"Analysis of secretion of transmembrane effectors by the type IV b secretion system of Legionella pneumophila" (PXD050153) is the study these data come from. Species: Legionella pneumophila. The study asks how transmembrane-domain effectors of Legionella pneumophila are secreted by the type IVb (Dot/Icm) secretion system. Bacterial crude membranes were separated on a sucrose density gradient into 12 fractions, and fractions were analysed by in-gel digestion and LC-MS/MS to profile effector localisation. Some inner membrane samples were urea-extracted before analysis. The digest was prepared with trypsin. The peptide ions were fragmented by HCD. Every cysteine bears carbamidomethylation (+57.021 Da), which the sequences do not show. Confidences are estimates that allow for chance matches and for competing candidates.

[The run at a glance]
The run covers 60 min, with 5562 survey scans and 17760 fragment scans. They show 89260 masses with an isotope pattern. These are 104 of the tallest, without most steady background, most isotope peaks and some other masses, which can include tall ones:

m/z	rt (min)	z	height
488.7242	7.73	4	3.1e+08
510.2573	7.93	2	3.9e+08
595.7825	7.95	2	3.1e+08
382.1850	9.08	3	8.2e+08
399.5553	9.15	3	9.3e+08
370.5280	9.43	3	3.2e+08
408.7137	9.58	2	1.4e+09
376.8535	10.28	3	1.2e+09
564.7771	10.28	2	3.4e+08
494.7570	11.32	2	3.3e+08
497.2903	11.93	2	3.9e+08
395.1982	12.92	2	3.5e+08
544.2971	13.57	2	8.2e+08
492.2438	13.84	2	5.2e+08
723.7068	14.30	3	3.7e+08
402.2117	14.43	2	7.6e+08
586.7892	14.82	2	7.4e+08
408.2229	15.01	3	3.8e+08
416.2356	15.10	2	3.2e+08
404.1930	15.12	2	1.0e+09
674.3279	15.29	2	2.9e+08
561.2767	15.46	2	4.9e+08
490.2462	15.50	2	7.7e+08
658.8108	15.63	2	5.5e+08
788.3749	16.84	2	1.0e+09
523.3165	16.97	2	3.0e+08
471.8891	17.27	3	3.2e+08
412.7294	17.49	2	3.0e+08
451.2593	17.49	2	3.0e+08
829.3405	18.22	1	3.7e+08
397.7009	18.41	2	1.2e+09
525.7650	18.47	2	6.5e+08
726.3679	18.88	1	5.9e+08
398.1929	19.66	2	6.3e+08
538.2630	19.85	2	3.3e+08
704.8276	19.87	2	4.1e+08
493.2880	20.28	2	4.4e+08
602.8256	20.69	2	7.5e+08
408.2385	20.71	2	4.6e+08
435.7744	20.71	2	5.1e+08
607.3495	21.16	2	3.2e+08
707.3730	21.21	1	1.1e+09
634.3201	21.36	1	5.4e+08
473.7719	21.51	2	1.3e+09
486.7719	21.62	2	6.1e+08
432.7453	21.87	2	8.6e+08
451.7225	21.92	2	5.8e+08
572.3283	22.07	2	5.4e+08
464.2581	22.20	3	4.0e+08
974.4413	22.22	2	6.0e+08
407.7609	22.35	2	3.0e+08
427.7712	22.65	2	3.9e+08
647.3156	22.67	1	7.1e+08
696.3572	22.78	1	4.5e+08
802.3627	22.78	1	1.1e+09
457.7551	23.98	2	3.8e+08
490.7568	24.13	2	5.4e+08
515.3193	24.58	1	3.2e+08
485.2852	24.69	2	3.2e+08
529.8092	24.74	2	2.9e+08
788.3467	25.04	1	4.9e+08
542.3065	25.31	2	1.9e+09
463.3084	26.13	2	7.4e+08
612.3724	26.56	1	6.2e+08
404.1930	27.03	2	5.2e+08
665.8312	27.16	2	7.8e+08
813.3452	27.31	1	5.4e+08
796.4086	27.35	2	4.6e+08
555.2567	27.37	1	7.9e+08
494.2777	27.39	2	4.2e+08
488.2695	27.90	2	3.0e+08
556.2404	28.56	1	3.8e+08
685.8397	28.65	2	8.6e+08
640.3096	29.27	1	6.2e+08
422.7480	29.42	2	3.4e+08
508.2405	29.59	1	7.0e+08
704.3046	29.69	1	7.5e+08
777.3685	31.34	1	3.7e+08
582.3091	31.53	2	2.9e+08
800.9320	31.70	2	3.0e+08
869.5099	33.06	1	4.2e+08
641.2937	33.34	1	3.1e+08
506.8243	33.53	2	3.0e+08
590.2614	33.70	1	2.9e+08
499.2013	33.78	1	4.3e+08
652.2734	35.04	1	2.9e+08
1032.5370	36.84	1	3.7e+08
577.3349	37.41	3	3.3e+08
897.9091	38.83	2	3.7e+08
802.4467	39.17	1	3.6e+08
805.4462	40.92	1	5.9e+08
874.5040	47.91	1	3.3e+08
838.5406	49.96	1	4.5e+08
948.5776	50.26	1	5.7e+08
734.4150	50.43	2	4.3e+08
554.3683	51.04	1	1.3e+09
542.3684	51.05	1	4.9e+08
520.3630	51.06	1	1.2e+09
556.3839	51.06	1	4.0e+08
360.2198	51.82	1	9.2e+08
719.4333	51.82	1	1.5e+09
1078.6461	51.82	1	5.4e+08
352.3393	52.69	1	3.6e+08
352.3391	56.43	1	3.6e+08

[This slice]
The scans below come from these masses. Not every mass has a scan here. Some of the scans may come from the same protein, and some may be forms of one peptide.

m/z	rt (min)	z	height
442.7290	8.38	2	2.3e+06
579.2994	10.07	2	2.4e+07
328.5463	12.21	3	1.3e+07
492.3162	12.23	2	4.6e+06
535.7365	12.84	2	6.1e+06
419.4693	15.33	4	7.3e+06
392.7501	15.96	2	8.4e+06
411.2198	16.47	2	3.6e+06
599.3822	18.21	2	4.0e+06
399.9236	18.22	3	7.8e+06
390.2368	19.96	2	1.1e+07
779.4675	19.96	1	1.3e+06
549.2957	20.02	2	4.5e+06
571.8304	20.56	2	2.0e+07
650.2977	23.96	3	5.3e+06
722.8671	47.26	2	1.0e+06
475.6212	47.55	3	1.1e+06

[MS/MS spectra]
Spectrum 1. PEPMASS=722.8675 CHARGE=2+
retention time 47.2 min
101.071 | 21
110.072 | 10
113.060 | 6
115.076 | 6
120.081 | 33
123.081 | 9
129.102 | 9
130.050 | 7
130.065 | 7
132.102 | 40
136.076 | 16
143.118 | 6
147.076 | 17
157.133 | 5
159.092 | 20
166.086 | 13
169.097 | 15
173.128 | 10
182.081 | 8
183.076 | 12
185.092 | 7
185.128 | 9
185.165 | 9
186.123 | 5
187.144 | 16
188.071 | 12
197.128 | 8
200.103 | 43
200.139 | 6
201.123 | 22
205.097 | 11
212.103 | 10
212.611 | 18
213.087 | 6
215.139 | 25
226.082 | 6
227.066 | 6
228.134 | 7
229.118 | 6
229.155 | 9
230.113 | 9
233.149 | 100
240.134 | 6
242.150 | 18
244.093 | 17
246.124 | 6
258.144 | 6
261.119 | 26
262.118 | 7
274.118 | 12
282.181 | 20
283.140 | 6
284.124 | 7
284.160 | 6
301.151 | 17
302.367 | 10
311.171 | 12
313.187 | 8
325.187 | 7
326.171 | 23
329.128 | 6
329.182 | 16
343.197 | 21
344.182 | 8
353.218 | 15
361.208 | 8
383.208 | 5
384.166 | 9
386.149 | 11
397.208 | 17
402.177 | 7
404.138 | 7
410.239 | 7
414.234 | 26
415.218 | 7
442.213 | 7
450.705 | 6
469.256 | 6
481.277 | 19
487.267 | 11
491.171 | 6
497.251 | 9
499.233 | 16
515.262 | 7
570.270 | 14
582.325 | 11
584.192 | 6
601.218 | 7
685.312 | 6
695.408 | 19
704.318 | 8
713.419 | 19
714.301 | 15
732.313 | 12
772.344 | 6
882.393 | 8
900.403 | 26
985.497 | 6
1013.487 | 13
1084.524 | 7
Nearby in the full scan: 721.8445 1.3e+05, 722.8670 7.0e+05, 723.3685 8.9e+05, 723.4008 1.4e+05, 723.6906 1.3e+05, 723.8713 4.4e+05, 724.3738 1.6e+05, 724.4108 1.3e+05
What each peak is:
132.102 → y(1) +L
233.149 → y(2) +T
361.208 → y(3) +Q
713.419 → y(7)
242.150 → b(3) +AGL
329.182 → b(4) +S
515.262 → b(5) +W
732.313 → b(7) +GC
900.403 → b(9) +PA
1013.487 → b(10) +I
1084.524 → b(11) +A
215.139 → y(2)-18
343.197 → y(3)-18
344.182 → y(3)-17
414.234 → y(4)-18
415.218 → y(4)-17
695.408 → y(7)-18
311.171 → b(4)-18
497.251 → b(5)-18
714.301 → b(7)-18
882.393 → b(9)-18
101.071 → a(2)
487.267 → a(5)
704.318 → a(7)
985.497 → a(10)
240.134 → internal-GLS-18
258.144 → internal-GLS
282.181 → internal-PAI
283.140 → internal-AQT-18
301.151 → internal-AQT
313.187 → internal-IAQ
329.128 → internal-CPA
353.218 → internal-PAIA
386.149 → internal-GCPA
404.138 → internal-WGC
442.213 → internal-CPAI
481.277 → internal-PAIAQ
491.171 → internal-SWGC
582.325 → internal-PAIAQT
159.092 → Imm-W
Interpretation: AGLSWGCPAIAQTL
Est. probability: 99%
Source protein: Murein L,D-transpeptidase catalytic domain family protein (C3928_08540, A0A2S6F053)

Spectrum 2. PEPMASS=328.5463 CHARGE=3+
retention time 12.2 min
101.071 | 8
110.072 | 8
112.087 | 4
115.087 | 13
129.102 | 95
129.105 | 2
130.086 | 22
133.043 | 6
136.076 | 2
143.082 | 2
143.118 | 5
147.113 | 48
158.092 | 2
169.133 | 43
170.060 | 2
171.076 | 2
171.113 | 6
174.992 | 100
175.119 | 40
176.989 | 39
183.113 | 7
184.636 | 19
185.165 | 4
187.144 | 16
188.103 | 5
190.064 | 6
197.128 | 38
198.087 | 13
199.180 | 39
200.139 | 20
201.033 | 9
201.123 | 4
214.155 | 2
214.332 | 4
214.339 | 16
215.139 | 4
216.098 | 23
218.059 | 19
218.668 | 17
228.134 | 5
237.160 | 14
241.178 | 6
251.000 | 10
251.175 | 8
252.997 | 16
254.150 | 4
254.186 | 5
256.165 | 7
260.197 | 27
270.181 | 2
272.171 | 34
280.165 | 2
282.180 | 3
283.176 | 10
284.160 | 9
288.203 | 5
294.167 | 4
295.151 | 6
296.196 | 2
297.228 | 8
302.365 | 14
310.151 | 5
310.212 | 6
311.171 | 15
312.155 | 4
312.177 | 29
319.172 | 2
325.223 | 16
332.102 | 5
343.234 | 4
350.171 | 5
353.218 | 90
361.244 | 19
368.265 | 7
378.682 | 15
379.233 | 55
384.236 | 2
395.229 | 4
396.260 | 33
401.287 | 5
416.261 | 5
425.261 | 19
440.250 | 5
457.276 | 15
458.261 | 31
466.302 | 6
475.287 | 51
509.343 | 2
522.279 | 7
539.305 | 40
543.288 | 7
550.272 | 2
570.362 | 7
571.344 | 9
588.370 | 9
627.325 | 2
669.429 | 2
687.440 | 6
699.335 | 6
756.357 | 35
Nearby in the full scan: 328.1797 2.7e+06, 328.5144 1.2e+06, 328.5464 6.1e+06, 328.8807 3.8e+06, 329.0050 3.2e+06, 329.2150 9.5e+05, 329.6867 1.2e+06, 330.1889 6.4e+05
What each peak is:
147.113 → y(1) +K
260.197 → y(2) +I
361.244 → y(3) +T
475.287 → y(4) +N
588.370 → y(5) +I
687.440 → y(6) +V
200.139 → b(2) +AK
396.260 → b(4) +PV
509.343 → b(5) +I
129.102 → y(1)-18
130.086 → y(1)-17
343.234 → y(3)-18
457.276 → y(4)-18
458.261 → y(4)-17
570.362 → y(5)-18
571.344 → y(5)-17
669.429 → y(6)-18
384.236 → y(7)-17(2+)
183.113 → b(2)-17
280.165 → b(3)-17
379.233 → b(4)-17
368.265 → a(4)
310.212 → internal-PVI
325.223 → internal-KPV
Interpretation: AKPVINTIK
Est. probability: 99%
Source protein: Murein L,D-transpeptidase catalytic domain family protein (C3928_08540, A0A2S6F053)

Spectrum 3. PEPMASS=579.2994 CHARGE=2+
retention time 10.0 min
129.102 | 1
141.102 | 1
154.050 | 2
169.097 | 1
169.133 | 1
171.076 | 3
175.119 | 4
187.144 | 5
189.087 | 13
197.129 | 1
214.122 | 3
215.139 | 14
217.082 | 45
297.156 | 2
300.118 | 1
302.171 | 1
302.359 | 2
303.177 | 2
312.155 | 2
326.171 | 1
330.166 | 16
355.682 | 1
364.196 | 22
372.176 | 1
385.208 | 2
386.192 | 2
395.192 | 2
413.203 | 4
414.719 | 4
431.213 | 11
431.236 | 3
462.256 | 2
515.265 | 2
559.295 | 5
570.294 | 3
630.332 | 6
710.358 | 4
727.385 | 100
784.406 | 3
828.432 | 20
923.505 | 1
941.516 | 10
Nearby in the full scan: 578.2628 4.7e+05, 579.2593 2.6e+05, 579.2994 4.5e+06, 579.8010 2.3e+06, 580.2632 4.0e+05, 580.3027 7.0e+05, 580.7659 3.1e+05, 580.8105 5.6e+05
What each peak is:
175.119 → y(1) +R
303.177 → y(2) +Q
431.236 → y(3) +Q
559.295 → y(4) +Q
630.332 → y(5) +A
727.385 → y(6) +P
364.196 → y(6)(2+)
828.432 → y(7) +T
414.719 → y(7)(2+)
941.516 → y(8) +L
217.082 → b(2) +SE
330.166 → b(3) +L
431.213 → b(4) +T
710.358 → y(6)-17
355.682 → y(6)-17(2+)
923.505 → y(8)-18
462.256 → y(8)-18(2+)
312.155 → b(3)-18
413.203 → b(4)-18
189.087 → a(2)
302.171 → a(3)
570.294 → precursor-18(2+)
141.102 → internal-PA-28
169.097 → internal-PA
187.144 → internal-LT-28
197.129 → internal-LT-18
215.139 → internal-LT
297.156 → internal-PAQ
Interpretation: SELTPAQQQR
Est. probability: 99%
Source protein: ATP synthase subunit delta (atpH, Q5ZR98)

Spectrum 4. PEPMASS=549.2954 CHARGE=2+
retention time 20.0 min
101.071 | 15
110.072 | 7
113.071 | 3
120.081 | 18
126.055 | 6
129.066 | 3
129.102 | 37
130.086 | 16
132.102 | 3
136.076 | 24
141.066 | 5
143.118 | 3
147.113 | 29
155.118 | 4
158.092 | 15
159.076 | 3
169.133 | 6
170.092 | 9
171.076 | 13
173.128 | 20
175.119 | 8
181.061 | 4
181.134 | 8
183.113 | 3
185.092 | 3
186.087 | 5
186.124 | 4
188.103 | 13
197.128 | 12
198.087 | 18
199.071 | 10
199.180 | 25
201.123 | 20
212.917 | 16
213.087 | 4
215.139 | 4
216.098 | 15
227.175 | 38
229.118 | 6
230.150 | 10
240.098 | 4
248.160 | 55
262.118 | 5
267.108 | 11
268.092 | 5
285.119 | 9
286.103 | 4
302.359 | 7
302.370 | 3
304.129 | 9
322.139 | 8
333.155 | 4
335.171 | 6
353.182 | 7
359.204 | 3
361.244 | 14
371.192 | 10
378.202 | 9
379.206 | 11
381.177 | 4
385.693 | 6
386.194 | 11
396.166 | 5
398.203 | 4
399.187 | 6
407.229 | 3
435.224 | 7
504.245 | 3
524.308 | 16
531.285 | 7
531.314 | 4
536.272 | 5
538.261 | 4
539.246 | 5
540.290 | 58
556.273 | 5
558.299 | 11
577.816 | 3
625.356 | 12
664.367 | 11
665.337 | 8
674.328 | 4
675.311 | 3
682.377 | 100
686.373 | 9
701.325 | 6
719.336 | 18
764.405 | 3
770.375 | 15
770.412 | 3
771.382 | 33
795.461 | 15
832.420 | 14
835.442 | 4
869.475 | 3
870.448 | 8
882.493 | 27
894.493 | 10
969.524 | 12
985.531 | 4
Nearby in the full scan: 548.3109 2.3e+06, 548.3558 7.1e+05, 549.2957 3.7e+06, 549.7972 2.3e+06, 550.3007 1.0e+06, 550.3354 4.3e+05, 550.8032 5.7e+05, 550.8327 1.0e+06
What each peak is:
147.113 → y(1) +K
248.160 → y(2) +T
361.244 → y(3) +I
524.308 → y(4) +Y
625.356 → y(5) +T
682.377 → y(6) +G
795.461 → y(7) +L
882.493 → y(8) +S
969.524 → y(9) +S
216.098 → b(2) +QS
129.102 → y(1)-18
130.086 → y(1)-17
230.150 → y(2)-18
664.367 → y(6)-18
198.087 → b(2)-18
199.071 → b(2)-17
285.119 → b(3)-18
286.103 → b(3)-17
398.203 → b(4)-18
399.187 → b(4)-17
556.273 → b(6)-18
719.336 → b(7)-18
832.420 → b(8)-18
101.071 → a(1)
188.103 → a(2)
540.290 → precursor-18(2+)
141.066 → internal-GT-18
159.076 → internal-GT
173.128 → internal-SL-28
183.113 → internal-SL-18
197.128 → internal-IT-18
201.123 → internal-SL
215.139 → internal-IT
304.129 → internal-GTY-18
322.139 → internal-GTY
378.202 → internal-TYI
435.224 → internal-LGTY
136.076 → Imm-Y
Interpretation: QSSLGTYITK
Est. probability: 99%
Source protein: Murein L,D-transpeptidase catalytic domain family protein (C3928_08540, A0A2S6F053)

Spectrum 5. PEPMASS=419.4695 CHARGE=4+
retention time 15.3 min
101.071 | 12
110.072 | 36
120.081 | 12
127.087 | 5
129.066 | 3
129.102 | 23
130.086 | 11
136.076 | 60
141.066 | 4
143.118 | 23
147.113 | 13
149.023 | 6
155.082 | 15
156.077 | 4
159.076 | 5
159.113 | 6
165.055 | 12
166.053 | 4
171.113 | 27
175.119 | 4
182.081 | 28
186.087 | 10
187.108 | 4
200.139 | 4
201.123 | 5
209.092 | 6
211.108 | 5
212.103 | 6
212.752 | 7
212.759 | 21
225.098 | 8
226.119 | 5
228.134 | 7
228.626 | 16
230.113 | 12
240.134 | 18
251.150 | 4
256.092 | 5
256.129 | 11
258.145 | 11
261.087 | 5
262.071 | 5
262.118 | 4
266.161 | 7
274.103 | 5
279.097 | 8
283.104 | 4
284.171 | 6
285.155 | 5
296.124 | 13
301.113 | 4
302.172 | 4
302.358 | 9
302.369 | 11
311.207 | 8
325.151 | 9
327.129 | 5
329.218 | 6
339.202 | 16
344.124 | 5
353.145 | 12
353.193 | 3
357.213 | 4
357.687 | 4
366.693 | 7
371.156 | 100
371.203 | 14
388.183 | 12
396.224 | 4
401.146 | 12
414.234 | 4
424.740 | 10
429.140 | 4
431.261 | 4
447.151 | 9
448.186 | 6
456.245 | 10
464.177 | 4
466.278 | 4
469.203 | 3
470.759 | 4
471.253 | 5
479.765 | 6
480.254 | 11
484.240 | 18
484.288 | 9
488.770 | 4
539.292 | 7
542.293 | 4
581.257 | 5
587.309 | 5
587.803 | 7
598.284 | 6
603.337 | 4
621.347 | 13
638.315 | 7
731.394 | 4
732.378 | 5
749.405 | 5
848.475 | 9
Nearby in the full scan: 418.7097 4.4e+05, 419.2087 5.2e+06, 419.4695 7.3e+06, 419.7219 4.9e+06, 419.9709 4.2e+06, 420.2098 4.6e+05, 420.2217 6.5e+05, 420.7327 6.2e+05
What each peak is:
147.113 → y(1) +K
284.171 → y(2) +H
371.203 → y(3) +S
484.288 → y(4) +L
621.347 → y(5) +H
749.405 → y(6) +Q
848.475 → y(7) +V
424.740 → y(7)(2+)
488.770 → y(8)(2+) +Q
539.292 → y(9)(2+) +T
155.082 → b(2) +PG
256.129 → b(3) +T
371.156 → b(4) +D
484.240 → b(5) +I
598.284 → b(6) +N
129.102 → y(1)-18
130.086 → y(1)-17
266.161 → y(2)-18
353.193 → y(3)-18
466.278 → y(4)-18
603.337 → y(5)-18
302.172 → y(5)-18(2+)
731.394 → y(6)-18
732.378 → y(6)-17
366.693 → y(6)-17(2+)
479.765 → y(8)-18(2+)
480.254 → y(8)-17(2+)
587.309 → y(10)-18(2+)
587.803 → y(10)-17(2+)
353.145 → b(4)-18
581.257 → b(6)-17
127.087 → a(2)
228.134 → a(3)
456.245 → a(5)
256.092 → internal-GTD-18
274.103 → internal-GTD
101.071 → Imm-Q
110.072 → Imm-H
Interpretation: PGTDINTQVQHLSHK
Est. probability: 99%
Source protein: Murein L,D-transpeptidase catalytic domain family protein (C3928_08540, A0A2S6F053)

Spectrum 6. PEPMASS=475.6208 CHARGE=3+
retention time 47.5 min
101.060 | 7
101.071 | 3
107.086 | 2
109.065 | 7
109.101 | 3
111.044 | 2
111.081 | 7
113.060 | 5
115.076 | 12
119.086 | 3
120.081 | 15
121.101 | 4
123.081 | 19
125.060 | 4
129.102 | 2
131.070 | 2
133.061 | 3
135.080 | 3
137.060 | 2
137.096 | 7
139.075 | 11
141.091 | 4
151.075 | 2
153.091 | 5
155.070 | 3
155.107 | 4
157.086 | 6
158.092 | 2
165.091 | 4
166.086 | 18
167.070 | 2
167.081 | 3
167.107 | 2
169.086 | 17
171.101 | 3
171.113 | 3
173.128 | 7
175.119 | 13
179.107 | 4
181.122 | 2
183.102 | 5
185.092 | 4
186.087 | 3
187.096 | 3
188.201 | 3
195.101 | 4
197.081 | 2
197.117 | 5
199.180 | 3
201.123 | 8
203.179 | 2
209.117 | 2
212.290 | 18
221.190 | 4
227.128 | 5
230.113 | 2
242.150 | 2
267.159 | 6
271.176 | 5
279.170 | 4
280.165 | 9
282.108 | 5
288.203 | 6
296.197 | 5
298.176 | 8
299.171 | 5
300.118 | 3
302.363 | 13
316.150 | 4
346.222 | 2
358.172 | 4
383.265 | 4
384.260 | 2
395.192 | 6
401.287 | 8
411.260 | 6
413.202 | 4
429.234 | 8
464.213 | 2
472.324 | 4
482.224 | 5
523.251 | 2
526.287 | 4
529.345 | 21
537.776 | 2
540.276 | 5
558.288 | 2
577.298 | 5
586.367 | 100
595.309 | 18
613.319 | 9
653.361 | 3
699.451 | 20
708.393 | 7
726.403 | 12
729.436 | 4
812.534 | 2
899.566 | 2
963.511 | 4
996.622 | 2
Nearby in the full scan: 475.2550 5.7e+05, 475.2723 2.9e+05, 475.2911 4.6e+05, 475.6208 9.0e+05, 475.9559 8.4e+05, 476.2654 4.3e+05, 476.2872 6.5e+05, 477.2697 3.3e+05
What each peak is:
175.119 → y(1) +R
288.203 → y(2) +I
401.287 → y(3) +L
472.324 → y(4) +A
529.345 → y(5) +G
586.367 → y(6) +G
699.451 → y(7) +L
812.534 → y(8) +L
899.566 → y(9) +S
996.622 → y(10) +P
201.123 → b(2) +IS
429.234 → b(4) +ID
526.287 → b(5) +P
613.319 → b(6) +S
726.403 → b(7) +L
158.092 → y(1)-17
271.176 → y(2)-17
384.260 → y(3)-17
296.197 → b(3)-18
595.309 → b(6)-18
708.393 → b(7)-18
173.128 → a(2)
167.081 → internal-PS-18
171.113 → internal-LG
185.092 → internal-PS
186.087 → internal-GGA
242.150 → internal-GAL
280.165 → internal-PSL-18
282.108 → internal-DPS-18
298.176 → internal-PSL
299.171 → internal-LGGA
300.118 → internal-DPS
316.150 → internal-SID
411.260 → internal-PSLL
413.202 → internal-SIDP
Interpretation: ISIDPSLLGGALIR
Est. probability: 99%
Source protein: ATP synthase subunit delta (atpH, Q5ZR98)

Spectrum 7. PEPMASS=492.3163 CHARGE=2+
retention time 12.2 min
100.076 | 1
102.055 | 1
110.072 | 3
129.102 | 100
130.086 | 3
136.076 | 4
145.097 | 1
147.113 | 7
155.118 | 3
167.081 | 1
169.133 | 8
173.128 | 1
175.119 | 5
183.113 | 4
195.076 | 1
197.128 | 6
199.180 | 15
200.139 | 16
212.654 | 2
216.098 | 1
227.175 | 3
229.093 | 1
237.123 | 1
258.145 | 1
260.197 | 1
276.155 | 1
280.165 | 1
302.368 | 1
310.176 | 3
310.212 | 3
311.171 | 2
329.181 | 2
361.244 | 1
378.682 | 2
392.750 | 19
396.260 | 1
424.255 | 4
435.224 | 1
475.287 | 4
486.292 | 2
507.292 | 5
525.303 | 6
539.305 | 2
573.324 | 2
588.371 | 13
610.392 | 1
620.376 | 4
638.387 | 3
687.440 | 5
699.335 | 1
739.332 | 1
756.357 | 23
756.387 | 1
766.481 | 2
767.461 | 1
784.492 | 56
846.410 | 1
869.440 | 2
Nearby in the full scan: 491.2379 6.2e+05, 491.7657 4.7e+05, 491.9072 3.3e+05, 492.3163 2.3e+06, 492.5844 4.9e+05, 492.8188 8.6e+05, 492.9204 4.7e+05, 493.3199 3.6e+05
Same neutral mass as scan 2, in a different charge state and at about the same time. Shared peaks include scan 2's b(2), b(4), y(1), y(2), y(3), y(4), y(5) and y(6).
What each peak is:
147.113 → y(1) +K
260.197 → y(2) +I
361.244 → y(3) +T
475.287 → y(4) +N
588.371 → y(5) +I
687.440 → y(6) +V
784.492 → y(7) +P
392.750 → y(7)(2+)
200.139 → b(2) +AK
396.260 → b(4) +PV
129.102 → y(1)-18
130.086 → y(1)-17
766.481 → y(7)-18
767.461 → y(7)-17
183.113 → b(2)-17
280.165 → b(3)-17
310.212 → internal-PVI
311.171 → internal-INT-18
329.181 → internal-INT
424.255 → internal-PVIN
525.303 → internal-PVINT
638.387 → internal-PVINTI
Interpretation: AKPVINTIK
Est. probability: 99%
Source protein: Murein L,D-transpeptidase catalytic domain family protein (C3928_08540, A0A2S6F053)

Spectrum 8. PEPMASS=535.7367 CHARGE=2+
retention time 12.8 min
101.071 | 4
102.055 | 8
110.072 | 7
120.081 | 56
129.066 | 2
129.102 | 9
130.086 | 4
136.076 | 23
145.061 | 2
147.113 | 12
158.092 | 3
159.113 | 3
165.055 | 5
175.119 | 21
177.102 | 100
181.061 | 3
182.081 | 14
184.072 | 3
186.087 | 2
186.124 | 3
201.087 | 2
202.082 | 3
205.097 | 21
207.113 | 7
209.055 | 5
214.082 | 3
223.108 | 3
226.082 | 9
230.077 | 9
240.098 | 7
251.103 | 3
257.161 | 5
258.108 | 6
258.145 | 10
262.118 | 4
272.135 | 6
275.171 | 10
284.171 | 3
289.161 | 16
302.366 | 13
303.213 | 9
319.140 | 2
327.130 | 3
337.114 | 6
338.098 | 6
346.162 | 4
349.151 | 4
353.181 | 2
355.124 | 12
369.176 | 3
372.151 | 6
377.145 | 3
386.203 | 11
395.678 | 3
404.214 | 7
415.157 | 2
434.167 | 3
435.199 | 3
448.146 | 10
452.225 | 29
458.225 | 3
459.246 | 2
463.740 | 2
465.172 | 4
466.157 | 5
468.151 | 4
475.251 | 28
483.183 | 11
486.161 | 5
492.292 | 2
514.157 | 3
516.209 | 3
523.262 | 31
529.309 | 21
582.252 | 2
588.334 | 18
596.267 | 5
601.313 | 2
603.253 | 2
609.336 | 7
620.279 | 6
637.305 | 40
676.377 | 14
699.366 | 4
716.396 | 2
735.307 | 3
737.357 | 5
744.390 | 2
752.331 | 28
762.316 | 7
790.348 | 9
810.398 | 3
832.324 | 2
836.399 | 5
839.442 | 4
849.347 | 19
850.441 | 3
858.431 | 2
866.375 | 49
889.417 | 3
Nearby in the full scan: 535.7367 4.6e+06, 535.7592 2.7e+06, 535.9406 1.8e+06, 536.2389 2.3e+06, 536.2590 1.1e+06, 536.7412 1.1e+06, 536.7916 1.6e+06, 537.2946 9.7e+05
What each peak is:
175.119 → y(1) +R
289.161 → y(2) +N
452.225 → y(3) +Y
523.262 → y(4) +A
637.305 → y(5) +N
752.331 → y(6) +D
866.375 → y(7) +N
205.097 → b(2) +GF
319.140 → b(3) +N
434.167 → b(4) +D
158.092 → y(1)-17
272.135 → y(2)-17
435.199 → y(3)-17
620.279 → y(5)-17
735.307 → y(6)-17
849.347 → y(7)-17
177.102 → a(2)
186.087 → internal-NA
202.082 → internal-ND-28
230.077 → internal-ND
262.118 → internal-FN
349.151 → internal-NAY
377.145 → internal-FND
415.157 → internal-NDNA
120.081 → Imm-F
136.076 → Imm-Y
Interpretation: GFNDNAYNR
Est. probability: 99%
Source protein: Murein L,D-transpeptidase catalytic domain family protein (C3928_08540, A0A2S6F053)

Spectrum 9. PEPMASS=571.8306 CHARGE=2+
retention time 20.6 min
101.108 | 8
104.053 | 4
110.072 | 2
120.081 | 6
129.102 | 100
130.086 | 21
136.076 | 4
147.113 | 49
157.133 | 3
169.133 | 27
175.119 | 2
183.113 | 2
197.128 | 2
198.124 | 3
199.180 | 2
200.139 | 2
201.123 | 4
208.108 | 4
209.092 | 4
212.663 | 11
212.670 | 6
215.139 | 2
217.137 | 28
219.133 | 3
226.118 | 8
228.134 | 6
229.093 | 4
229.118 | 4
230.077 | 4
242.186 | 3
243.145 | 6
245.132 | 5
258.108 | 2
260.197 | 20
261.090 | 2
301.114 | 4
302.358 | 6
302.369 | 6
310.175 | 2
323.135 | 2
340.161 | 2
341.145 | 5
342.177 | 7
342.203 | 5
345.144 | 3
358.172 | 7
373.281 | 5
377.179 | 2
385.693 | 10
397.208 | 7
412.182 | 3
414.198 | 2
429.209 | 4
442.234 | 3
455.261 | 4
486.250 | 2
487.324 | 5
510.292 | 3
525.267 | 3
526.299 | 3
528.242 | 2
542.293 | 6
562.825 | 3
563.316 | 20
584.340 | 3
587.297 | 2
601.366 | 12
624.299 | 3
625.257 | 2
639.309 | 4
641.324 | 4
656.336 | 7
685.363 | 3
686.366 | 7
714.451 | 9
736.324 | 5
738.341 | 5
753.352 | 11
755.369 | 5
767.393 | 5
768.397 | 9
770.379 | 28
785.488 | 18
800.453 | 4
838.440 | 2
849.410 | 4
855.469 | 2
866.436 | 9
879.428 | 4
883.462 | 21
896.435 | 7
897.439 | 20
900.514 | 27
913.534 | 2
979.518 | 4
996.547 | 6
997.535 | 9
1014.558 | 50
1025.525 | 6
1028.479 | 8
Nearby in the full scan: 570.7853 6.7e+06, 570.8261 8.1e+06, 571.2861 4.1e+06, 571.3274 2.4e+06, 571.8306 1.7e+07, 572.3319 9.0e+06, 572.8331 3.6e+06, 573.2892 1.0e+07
What each peak is:
147.113 → y(1) +K
260.197 → y(2) +I
373.281 → y(3) +L
487.324 → y(4) +N
601.366 → y(5) +N
714.451 → y(6) +L
785.488 → y(7) +A
900.514 → y(8) +D
1014.558 → y(9) +N
243.145 → b(2) +KN
358.172 → b(3) +D
429.209 → b(4) +A
542.293 → b(5) +L
656.336 → b(6) +N
770.379 → b(7) +N
385.693 → b(7)(2+)
883.462 → b(8) +L
442.234 → b(8)(2+)
996.547 → b(9) +I
129.102 → y(1)-18
130.086 → y(1)-17
242.186 → y(2)-18
584.340 → y(5)-17
997.535 → y(9)-17
226.118 → b(2)-17
340.161 → b(3)-18
341.145 → b(3)-17
412.182 → b(4)-17
525.267 → b(5)-17
639.309 → b(6)-17
753.352 → b(7)-17
377.179 → b(7)-17(2+)
866.436 → b(8)-17
979.518 → b(9)-17
101.108 → a(1)
855.469 → a(8)
562.825 → precursor-18(2+)
563.316 → precursor-17(2+)
200.139 → internal-LN-28
228.134 → internal-LN
229.093 → internal-NN
230.077 → internal-ND
301.114 → internal-NDA
342.177 → internal-LNN
414.198 → internal-NDAL
455.261 → internal-LNNL
Interpretation: KNDALNNLIK
Est. probability: 99%
Source protein: ATP synthase subunit delta (atpH, Q5ZR98)

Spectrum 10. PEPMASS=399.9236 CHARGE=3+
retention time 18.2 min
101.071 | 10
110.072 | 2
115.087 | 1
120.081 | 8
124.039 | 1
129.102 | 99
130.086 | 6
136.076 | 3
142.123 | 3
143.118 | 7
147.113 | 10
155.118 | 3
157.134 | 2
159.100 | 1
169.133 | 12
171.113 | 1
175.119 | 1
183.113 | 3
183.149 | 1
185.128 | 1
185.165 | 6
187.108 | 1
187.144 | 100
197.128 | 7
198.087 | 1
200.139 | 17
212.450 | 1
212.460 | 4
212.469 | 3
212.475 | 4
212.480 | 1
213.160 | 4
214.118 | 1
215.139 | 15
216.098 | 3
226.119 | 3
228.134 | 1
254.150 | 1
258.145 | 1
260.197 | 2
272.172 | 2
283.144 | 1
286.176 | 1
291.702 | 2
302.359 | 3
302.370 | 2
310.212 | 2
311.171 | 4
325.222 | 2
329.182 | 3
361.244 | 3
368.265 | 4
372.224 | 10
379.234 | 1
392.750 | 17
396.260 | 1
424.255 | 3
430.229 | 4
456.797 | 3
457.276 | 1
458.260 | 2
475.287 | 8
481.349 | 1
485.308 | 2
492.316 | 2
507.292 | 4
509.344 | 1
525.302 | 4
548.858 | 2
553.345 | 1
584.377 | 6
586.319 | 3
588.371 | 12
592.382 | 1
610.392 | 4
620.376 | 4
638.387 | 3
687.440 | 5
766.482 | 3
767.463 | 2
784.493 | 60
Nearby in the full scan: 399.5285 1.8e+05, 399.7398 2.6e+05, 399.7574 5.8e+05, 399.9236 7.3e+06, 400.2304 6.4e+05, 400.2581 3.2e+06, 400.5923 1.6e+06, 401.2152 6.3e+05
Relative to scan 7, the neutral mass is about 214.13 Da heavier. Shared peaks include that scan's y(1), y(2), y(3), y(4), y(5), y(6), y(7) and y(7)(2+). Shifted by that mass: that scan's b(4) to 610.392 (b(6) here).
What each peak is:
147.113 → y(1) +K
260.197 → y(2) +I
361.244 → y(3) +T
475.287 → y(4) +N
588.371 → y(5) +I
687.440 → y(6) +V
784.493 → y(7) +P
392.750 → y(7)(2+)
456.797 → y(8)(2+) +K
492.316 → y(9)(2+) +A
548.858 → y(10)(2+) +L
215.139 → b(2) +TL
286.176 → b(3) +A
610.392 → b(6) +KPV
129.102 → y(1)-18
130.086 → y(1)-17
457.276 → y(4)-18
458.260 → y(4)-17
766.482 → y(7)-18
767.463 → y(7)-17
197.128 → b(2)-18
396.260 → b(4)-18
592.382 → b(6)-18
187.144 → a(2)
157.134 → internal-LA-28
185.128 → internal-LA
185.165 → internal-VI-28
198.087 → internal-NT-18
200.139 → internal-AK
213.160 → internal-VI
216.098 → internal-NT
228.134 → internal-IN
310.212 → internal-PVI
311.171 → internal-INT-18
325.222 → internal-KPV
329.182 → internal-INT
424.255 → internal-PVIN
525.302 → internal-PVINT
638.387 → internal-PVINTI
Interpretation: TLAKPVINTIK
Est. probability: 99%
Source protein: Murein L,D-transpeptidase catalytic domain family protein (C3928_08540, A0A2S6F053)

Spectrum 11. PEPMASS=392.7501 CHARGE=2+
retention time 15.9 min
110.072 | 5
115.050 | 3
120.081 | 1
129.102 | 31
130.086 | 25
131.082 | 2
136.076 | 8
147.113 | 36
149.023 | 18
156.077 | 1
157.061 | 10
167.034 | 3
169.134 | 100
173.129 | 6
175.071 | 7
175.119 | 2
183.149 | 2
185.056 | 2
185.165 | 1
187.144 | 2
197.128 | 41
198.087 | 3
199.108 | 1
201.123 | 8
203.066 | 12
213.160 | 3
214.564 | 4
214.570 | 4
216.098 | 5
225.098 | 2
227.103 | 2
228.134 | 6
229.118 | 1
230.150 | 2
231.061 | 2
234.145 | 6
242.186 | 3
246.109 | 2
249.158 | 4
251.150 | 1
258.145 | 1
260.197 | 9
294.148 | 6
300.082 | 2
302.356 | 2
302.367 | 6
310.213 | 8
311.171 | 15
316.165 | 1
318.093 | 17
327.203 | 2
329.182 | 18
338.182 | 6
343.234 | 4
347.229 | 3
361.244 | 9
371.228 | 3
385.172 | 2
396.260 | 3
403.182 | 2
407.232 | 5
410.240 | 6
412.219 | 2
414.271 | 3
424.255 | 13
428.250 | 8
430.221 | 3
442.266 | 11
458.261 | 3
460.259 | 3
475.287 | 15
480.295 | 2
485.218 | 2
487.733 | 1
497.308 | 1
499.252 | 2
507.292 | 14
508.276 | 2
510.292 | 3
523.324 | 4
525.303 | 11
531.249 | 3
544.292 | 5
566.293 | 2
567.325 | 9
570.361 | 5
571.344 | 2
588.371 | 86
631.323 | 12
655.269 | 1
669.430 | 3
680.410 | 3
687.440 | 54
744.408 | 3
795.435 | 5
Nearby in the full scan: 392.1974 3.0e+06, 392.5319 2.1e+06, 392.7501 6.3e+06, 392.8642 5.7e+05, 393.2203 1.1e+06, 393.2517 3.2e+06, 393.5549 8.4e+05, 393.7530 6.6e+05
Against scan 2, this peptide measures about 199.13 Da lighter. Shared peaks include scan 2's y(1), y(2), y(3), y(4), y(5) and y(6). Shifted by that mass: that scan's b(4) to 197.128 (b(2) here), b(5) to 310.213 (b(3) here).
What each peak is:
147.113 → y(1) +K
260.197 → y(2) +I
361.244 → y(3) +T
475.287 → y(4) +N
588.371 → y(5) +I
687.440 → y(6) +V
197.128 → b(2) +PV
310.213 → b(3) +I
424.255 → b(4) +N
525.303 → b(5) +T
129.102 → y(1)-18
130.086 → y(1)-17
242.186 → y(2)-18
343.234 → y(3)-18
458.261 → y(4)-17
570.361 → y(5)-18
571.344 → y(5)-17
669.430 → y(6)-18
407.232 → b(4)-17
507.292 → b(5)-18
508.276 → b(5)-17
169.134 → a(2)
396.260 → a(4)
497.308 → a(5)
185.165 → internal-VI-28
198.087 → internal-NT-18
213.160 → internal-VI
216.098 → internal-NT
228.134 → internal-IN
311.171 → internal-INT-18
327.203 → internal-VIN
329.182 → internal-INT
428.250 → internal-VINT
442.266 → internal-INTI
Interpretation: PVINTIK
Est. probability: 99%
Source protein: Murein L,D-transpeptidase catalytic domain family protein (C3928_08540, A0A2S6F053)

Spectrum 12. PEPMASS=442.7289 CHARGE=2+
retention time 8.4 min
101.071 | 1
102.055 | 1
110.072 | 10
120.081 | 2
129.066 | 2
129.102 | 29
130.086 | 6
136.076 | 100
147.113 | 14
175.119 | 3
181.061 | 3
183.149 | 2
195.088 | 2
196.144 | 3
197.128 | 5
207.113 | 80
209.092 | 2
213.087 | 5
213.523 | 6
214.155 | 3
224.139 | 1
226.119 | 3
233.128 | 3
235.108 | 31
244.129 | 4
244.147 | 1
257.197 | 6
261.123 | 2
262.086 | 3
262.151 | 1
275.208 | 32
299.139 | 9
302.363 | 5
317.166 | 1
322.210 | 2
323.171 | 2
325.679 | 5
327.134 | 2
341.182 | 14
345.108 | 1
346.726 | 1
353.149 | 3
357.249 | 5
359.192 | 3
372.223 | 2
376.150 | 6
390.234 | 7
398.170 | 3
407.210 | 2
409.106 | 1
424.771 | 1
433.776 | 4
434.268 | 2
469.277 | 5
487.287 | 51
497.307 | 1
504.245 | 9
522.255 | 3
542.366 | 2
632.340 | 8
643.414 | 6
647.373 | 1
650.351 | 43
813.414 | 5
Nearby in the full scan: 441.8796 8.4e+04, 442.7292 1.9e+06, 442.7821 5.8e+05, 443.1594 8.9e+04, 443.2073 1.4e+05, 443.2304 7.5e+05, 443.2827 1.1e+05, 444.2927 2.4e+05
What each peak is:
147.113 → y(1) +K
275.208 → y(2) +K
390.234 → y(3) +D
487.287 → y(4) +P
244.147 → y(4)(2+)
650.351 → y(5) +Y
325.679 → y(5)(2+)
813.414 → y(6) +Y
407.210 → y(6)(2+)
235.108 → b(2) +AY
398.170 → b(3) +Y
129.102 → y(1)-18
130.086 → y(1)-17
257.197 → y(2)-18
372.223 → y(3)-18
469.277 → y(4)-18
632.340 → y(5)-18
317.166 → y(5)-17(2+)
207.113 → a(2)
213.087 → internal-PD
233.128 → internal-YP-28
244.129 → internal-DK
261.123 → internal-YP
299.139 → internal-YY-28
327.134 → internal-YY
341.182 → internal-PDK
376.150 → internal-YPD
504.245 → internal-YPDK
136.076 → Imm-Y
Interpretation: AYYPDKK
Est. probability: 99%
Source protein: Murein L,D-transpeptidase catalytic domain family protein (C3928_08540, A0A2S6F053)

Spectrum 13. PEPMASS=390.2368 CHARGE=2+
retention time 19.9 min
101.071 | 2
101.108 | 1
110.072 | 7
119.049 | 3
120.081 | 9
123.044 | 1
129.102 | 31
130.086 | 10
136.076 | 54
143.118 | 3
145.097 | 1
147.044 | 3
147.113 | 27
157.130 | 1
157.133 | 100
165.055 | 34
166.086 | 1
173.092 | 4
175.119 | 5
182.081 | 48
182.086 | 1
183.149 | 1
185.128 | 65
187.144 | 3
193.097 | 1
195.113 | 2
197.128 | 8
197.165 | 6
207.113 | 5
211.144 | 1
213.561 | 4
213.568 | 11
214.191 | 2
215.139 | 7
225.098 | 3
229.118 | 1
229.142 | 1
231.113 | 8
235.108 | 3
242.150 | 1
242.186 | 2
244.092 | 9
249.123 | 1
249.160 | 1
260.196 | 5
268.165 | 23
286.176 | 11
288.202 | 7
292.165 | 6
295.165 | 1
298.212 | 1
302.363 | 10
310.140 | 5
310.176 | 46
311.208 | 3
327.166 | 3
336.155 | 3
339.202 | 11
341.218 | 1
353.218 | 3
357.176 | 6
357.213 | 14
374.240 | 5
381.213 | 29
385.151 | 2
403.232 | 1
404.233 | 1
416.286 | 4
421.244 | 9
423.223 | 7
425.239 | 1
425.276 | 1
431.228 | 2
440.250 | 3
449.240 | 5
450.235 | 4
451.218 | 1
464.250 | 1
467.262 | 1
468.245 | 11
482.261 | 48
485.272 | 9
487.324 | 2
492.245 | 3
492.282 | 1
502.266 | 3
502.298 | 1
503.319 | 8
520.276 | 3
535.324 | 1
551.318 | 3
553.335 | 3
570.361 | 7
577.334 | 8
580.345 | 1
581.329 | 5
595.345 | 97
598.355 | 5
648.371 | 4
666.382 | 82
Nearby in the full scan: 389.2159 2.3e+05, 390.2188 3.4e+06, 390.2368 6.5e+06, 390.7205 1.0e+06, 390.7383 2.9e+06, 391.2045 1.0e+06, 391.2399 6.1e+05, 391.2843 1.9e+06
What each peak is:
147.113 → y(1) +K
310.176 → y(2) +Y
381.213 → y(3) +A
482.261 → y(4) +T
595.345 → y(5) +L
666.382 → y(6) +A
185.128 → b(2) +LA
298.212 → b(3) +L
129.102 → y(1)-18
130.086 → y(1)-17
292.165 → y(2)-18
464.250 → y(4)-18
577.334 → y(5)-18
648.371 → y(6)-18
157.133 → a(2)
145.097 → internal-TA-28
173.092 → internal-TA
187.144 → internal-LT-28
197.128 → internal-LT-18
207.113 → internal-AY-28
215.139 → internal-LT
235.108 → internal-AY
268.165 → internal-ALT-18
286.176 → internal-ALT
336.155 → internal-TAY
357.213 → internal-ALTA
449.240 → internal-LTAY
101.108 → Imm-K
136.076 → Imm-Y
Interpretation: LALTAYK
Est. probability: 99%
Source protein: Murein L,D-transpeptidase catalytic domain family protein (C3928_08540, A0A2S6F053)

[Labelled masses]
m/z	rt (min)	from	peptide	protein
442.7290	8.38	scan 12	AYYPDKK	Murein L,D-transpeptidase catalytic domain family protein (A0A2S6F053)
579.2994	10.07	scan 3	SELTPAQQQR	atpH
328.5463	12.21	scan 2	AKPVINTIK	Murein L,D-transpeptidase catalytic domain family protein (A0A2S6F053)
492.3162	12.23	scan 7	AKPVINTIK	Murein L,D-transpeptidase catalytic domain family protein (A0A2S6F053)
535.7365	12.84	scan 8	GFNDNAYNR	Murein L,D-transpeptidase catalytic domain family protein (A0A2S6F053)
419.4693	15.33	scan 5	PGTDINTQVQHLSHK	Murein L,D-transpeptidase catalytic domain family protein (A0A2S6F053)
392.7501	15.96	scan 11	PVINTIK	Murein L,D-transpeptidase catalytic domain family protein (A0A2S6F053)
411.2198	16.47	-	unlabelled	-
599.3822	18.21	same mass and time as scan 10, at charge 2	TLAKPVINTIK	Murein L,D-transpeptidase catalytic domain family protein (A0A2S6F053)
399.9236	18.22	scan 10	TLAKPVINTIK	Murein L,D-transpeptidase catalytic domain family protein (A0A2S6F053)
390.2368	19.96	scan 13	LALTAYK	Murein L,D-transpeptidase catalytic domain family protein (A0A2S6F053)
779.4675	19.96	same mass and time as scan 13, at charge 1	LALTAYK	Murein L,D-transpeptidase catalytic domain family protein (A0A2S6F053)
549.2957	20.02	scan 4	QSSLGTYITK	Murein L,D-transpeptidase catalytic domain family protein (A0A2S6F053)
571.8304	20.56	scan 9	KNDALNNLIK	atpH
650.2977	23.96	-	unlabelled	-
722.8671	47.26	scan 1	AGLSWGCPAIAQTL	Murein L,D-transpeptidase catalytic domain family protein (A0A2S6F053)
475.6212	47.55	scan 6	ISIDPSLLGGALIR	atpH

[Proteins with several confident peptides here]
- Scans 1, 2, 4, 5, 7, 8, 10, 11, 12 and 13: 9 peptides of Murein L,D-transpeptidase catalytic domain family protein (C3928_08540, A0A2S6F053). These scans cover residues 27-41, 52-58, 123-132, 151-159, 180-202 and 209-215 of its 225 residues.
- Scans 3, 6 and 9: 3 peptides of ATP synthase subunit delta (atpH, Q5ZR98). These scans cover residues 72-81, 118-127 and 144-157 of its 180 residues.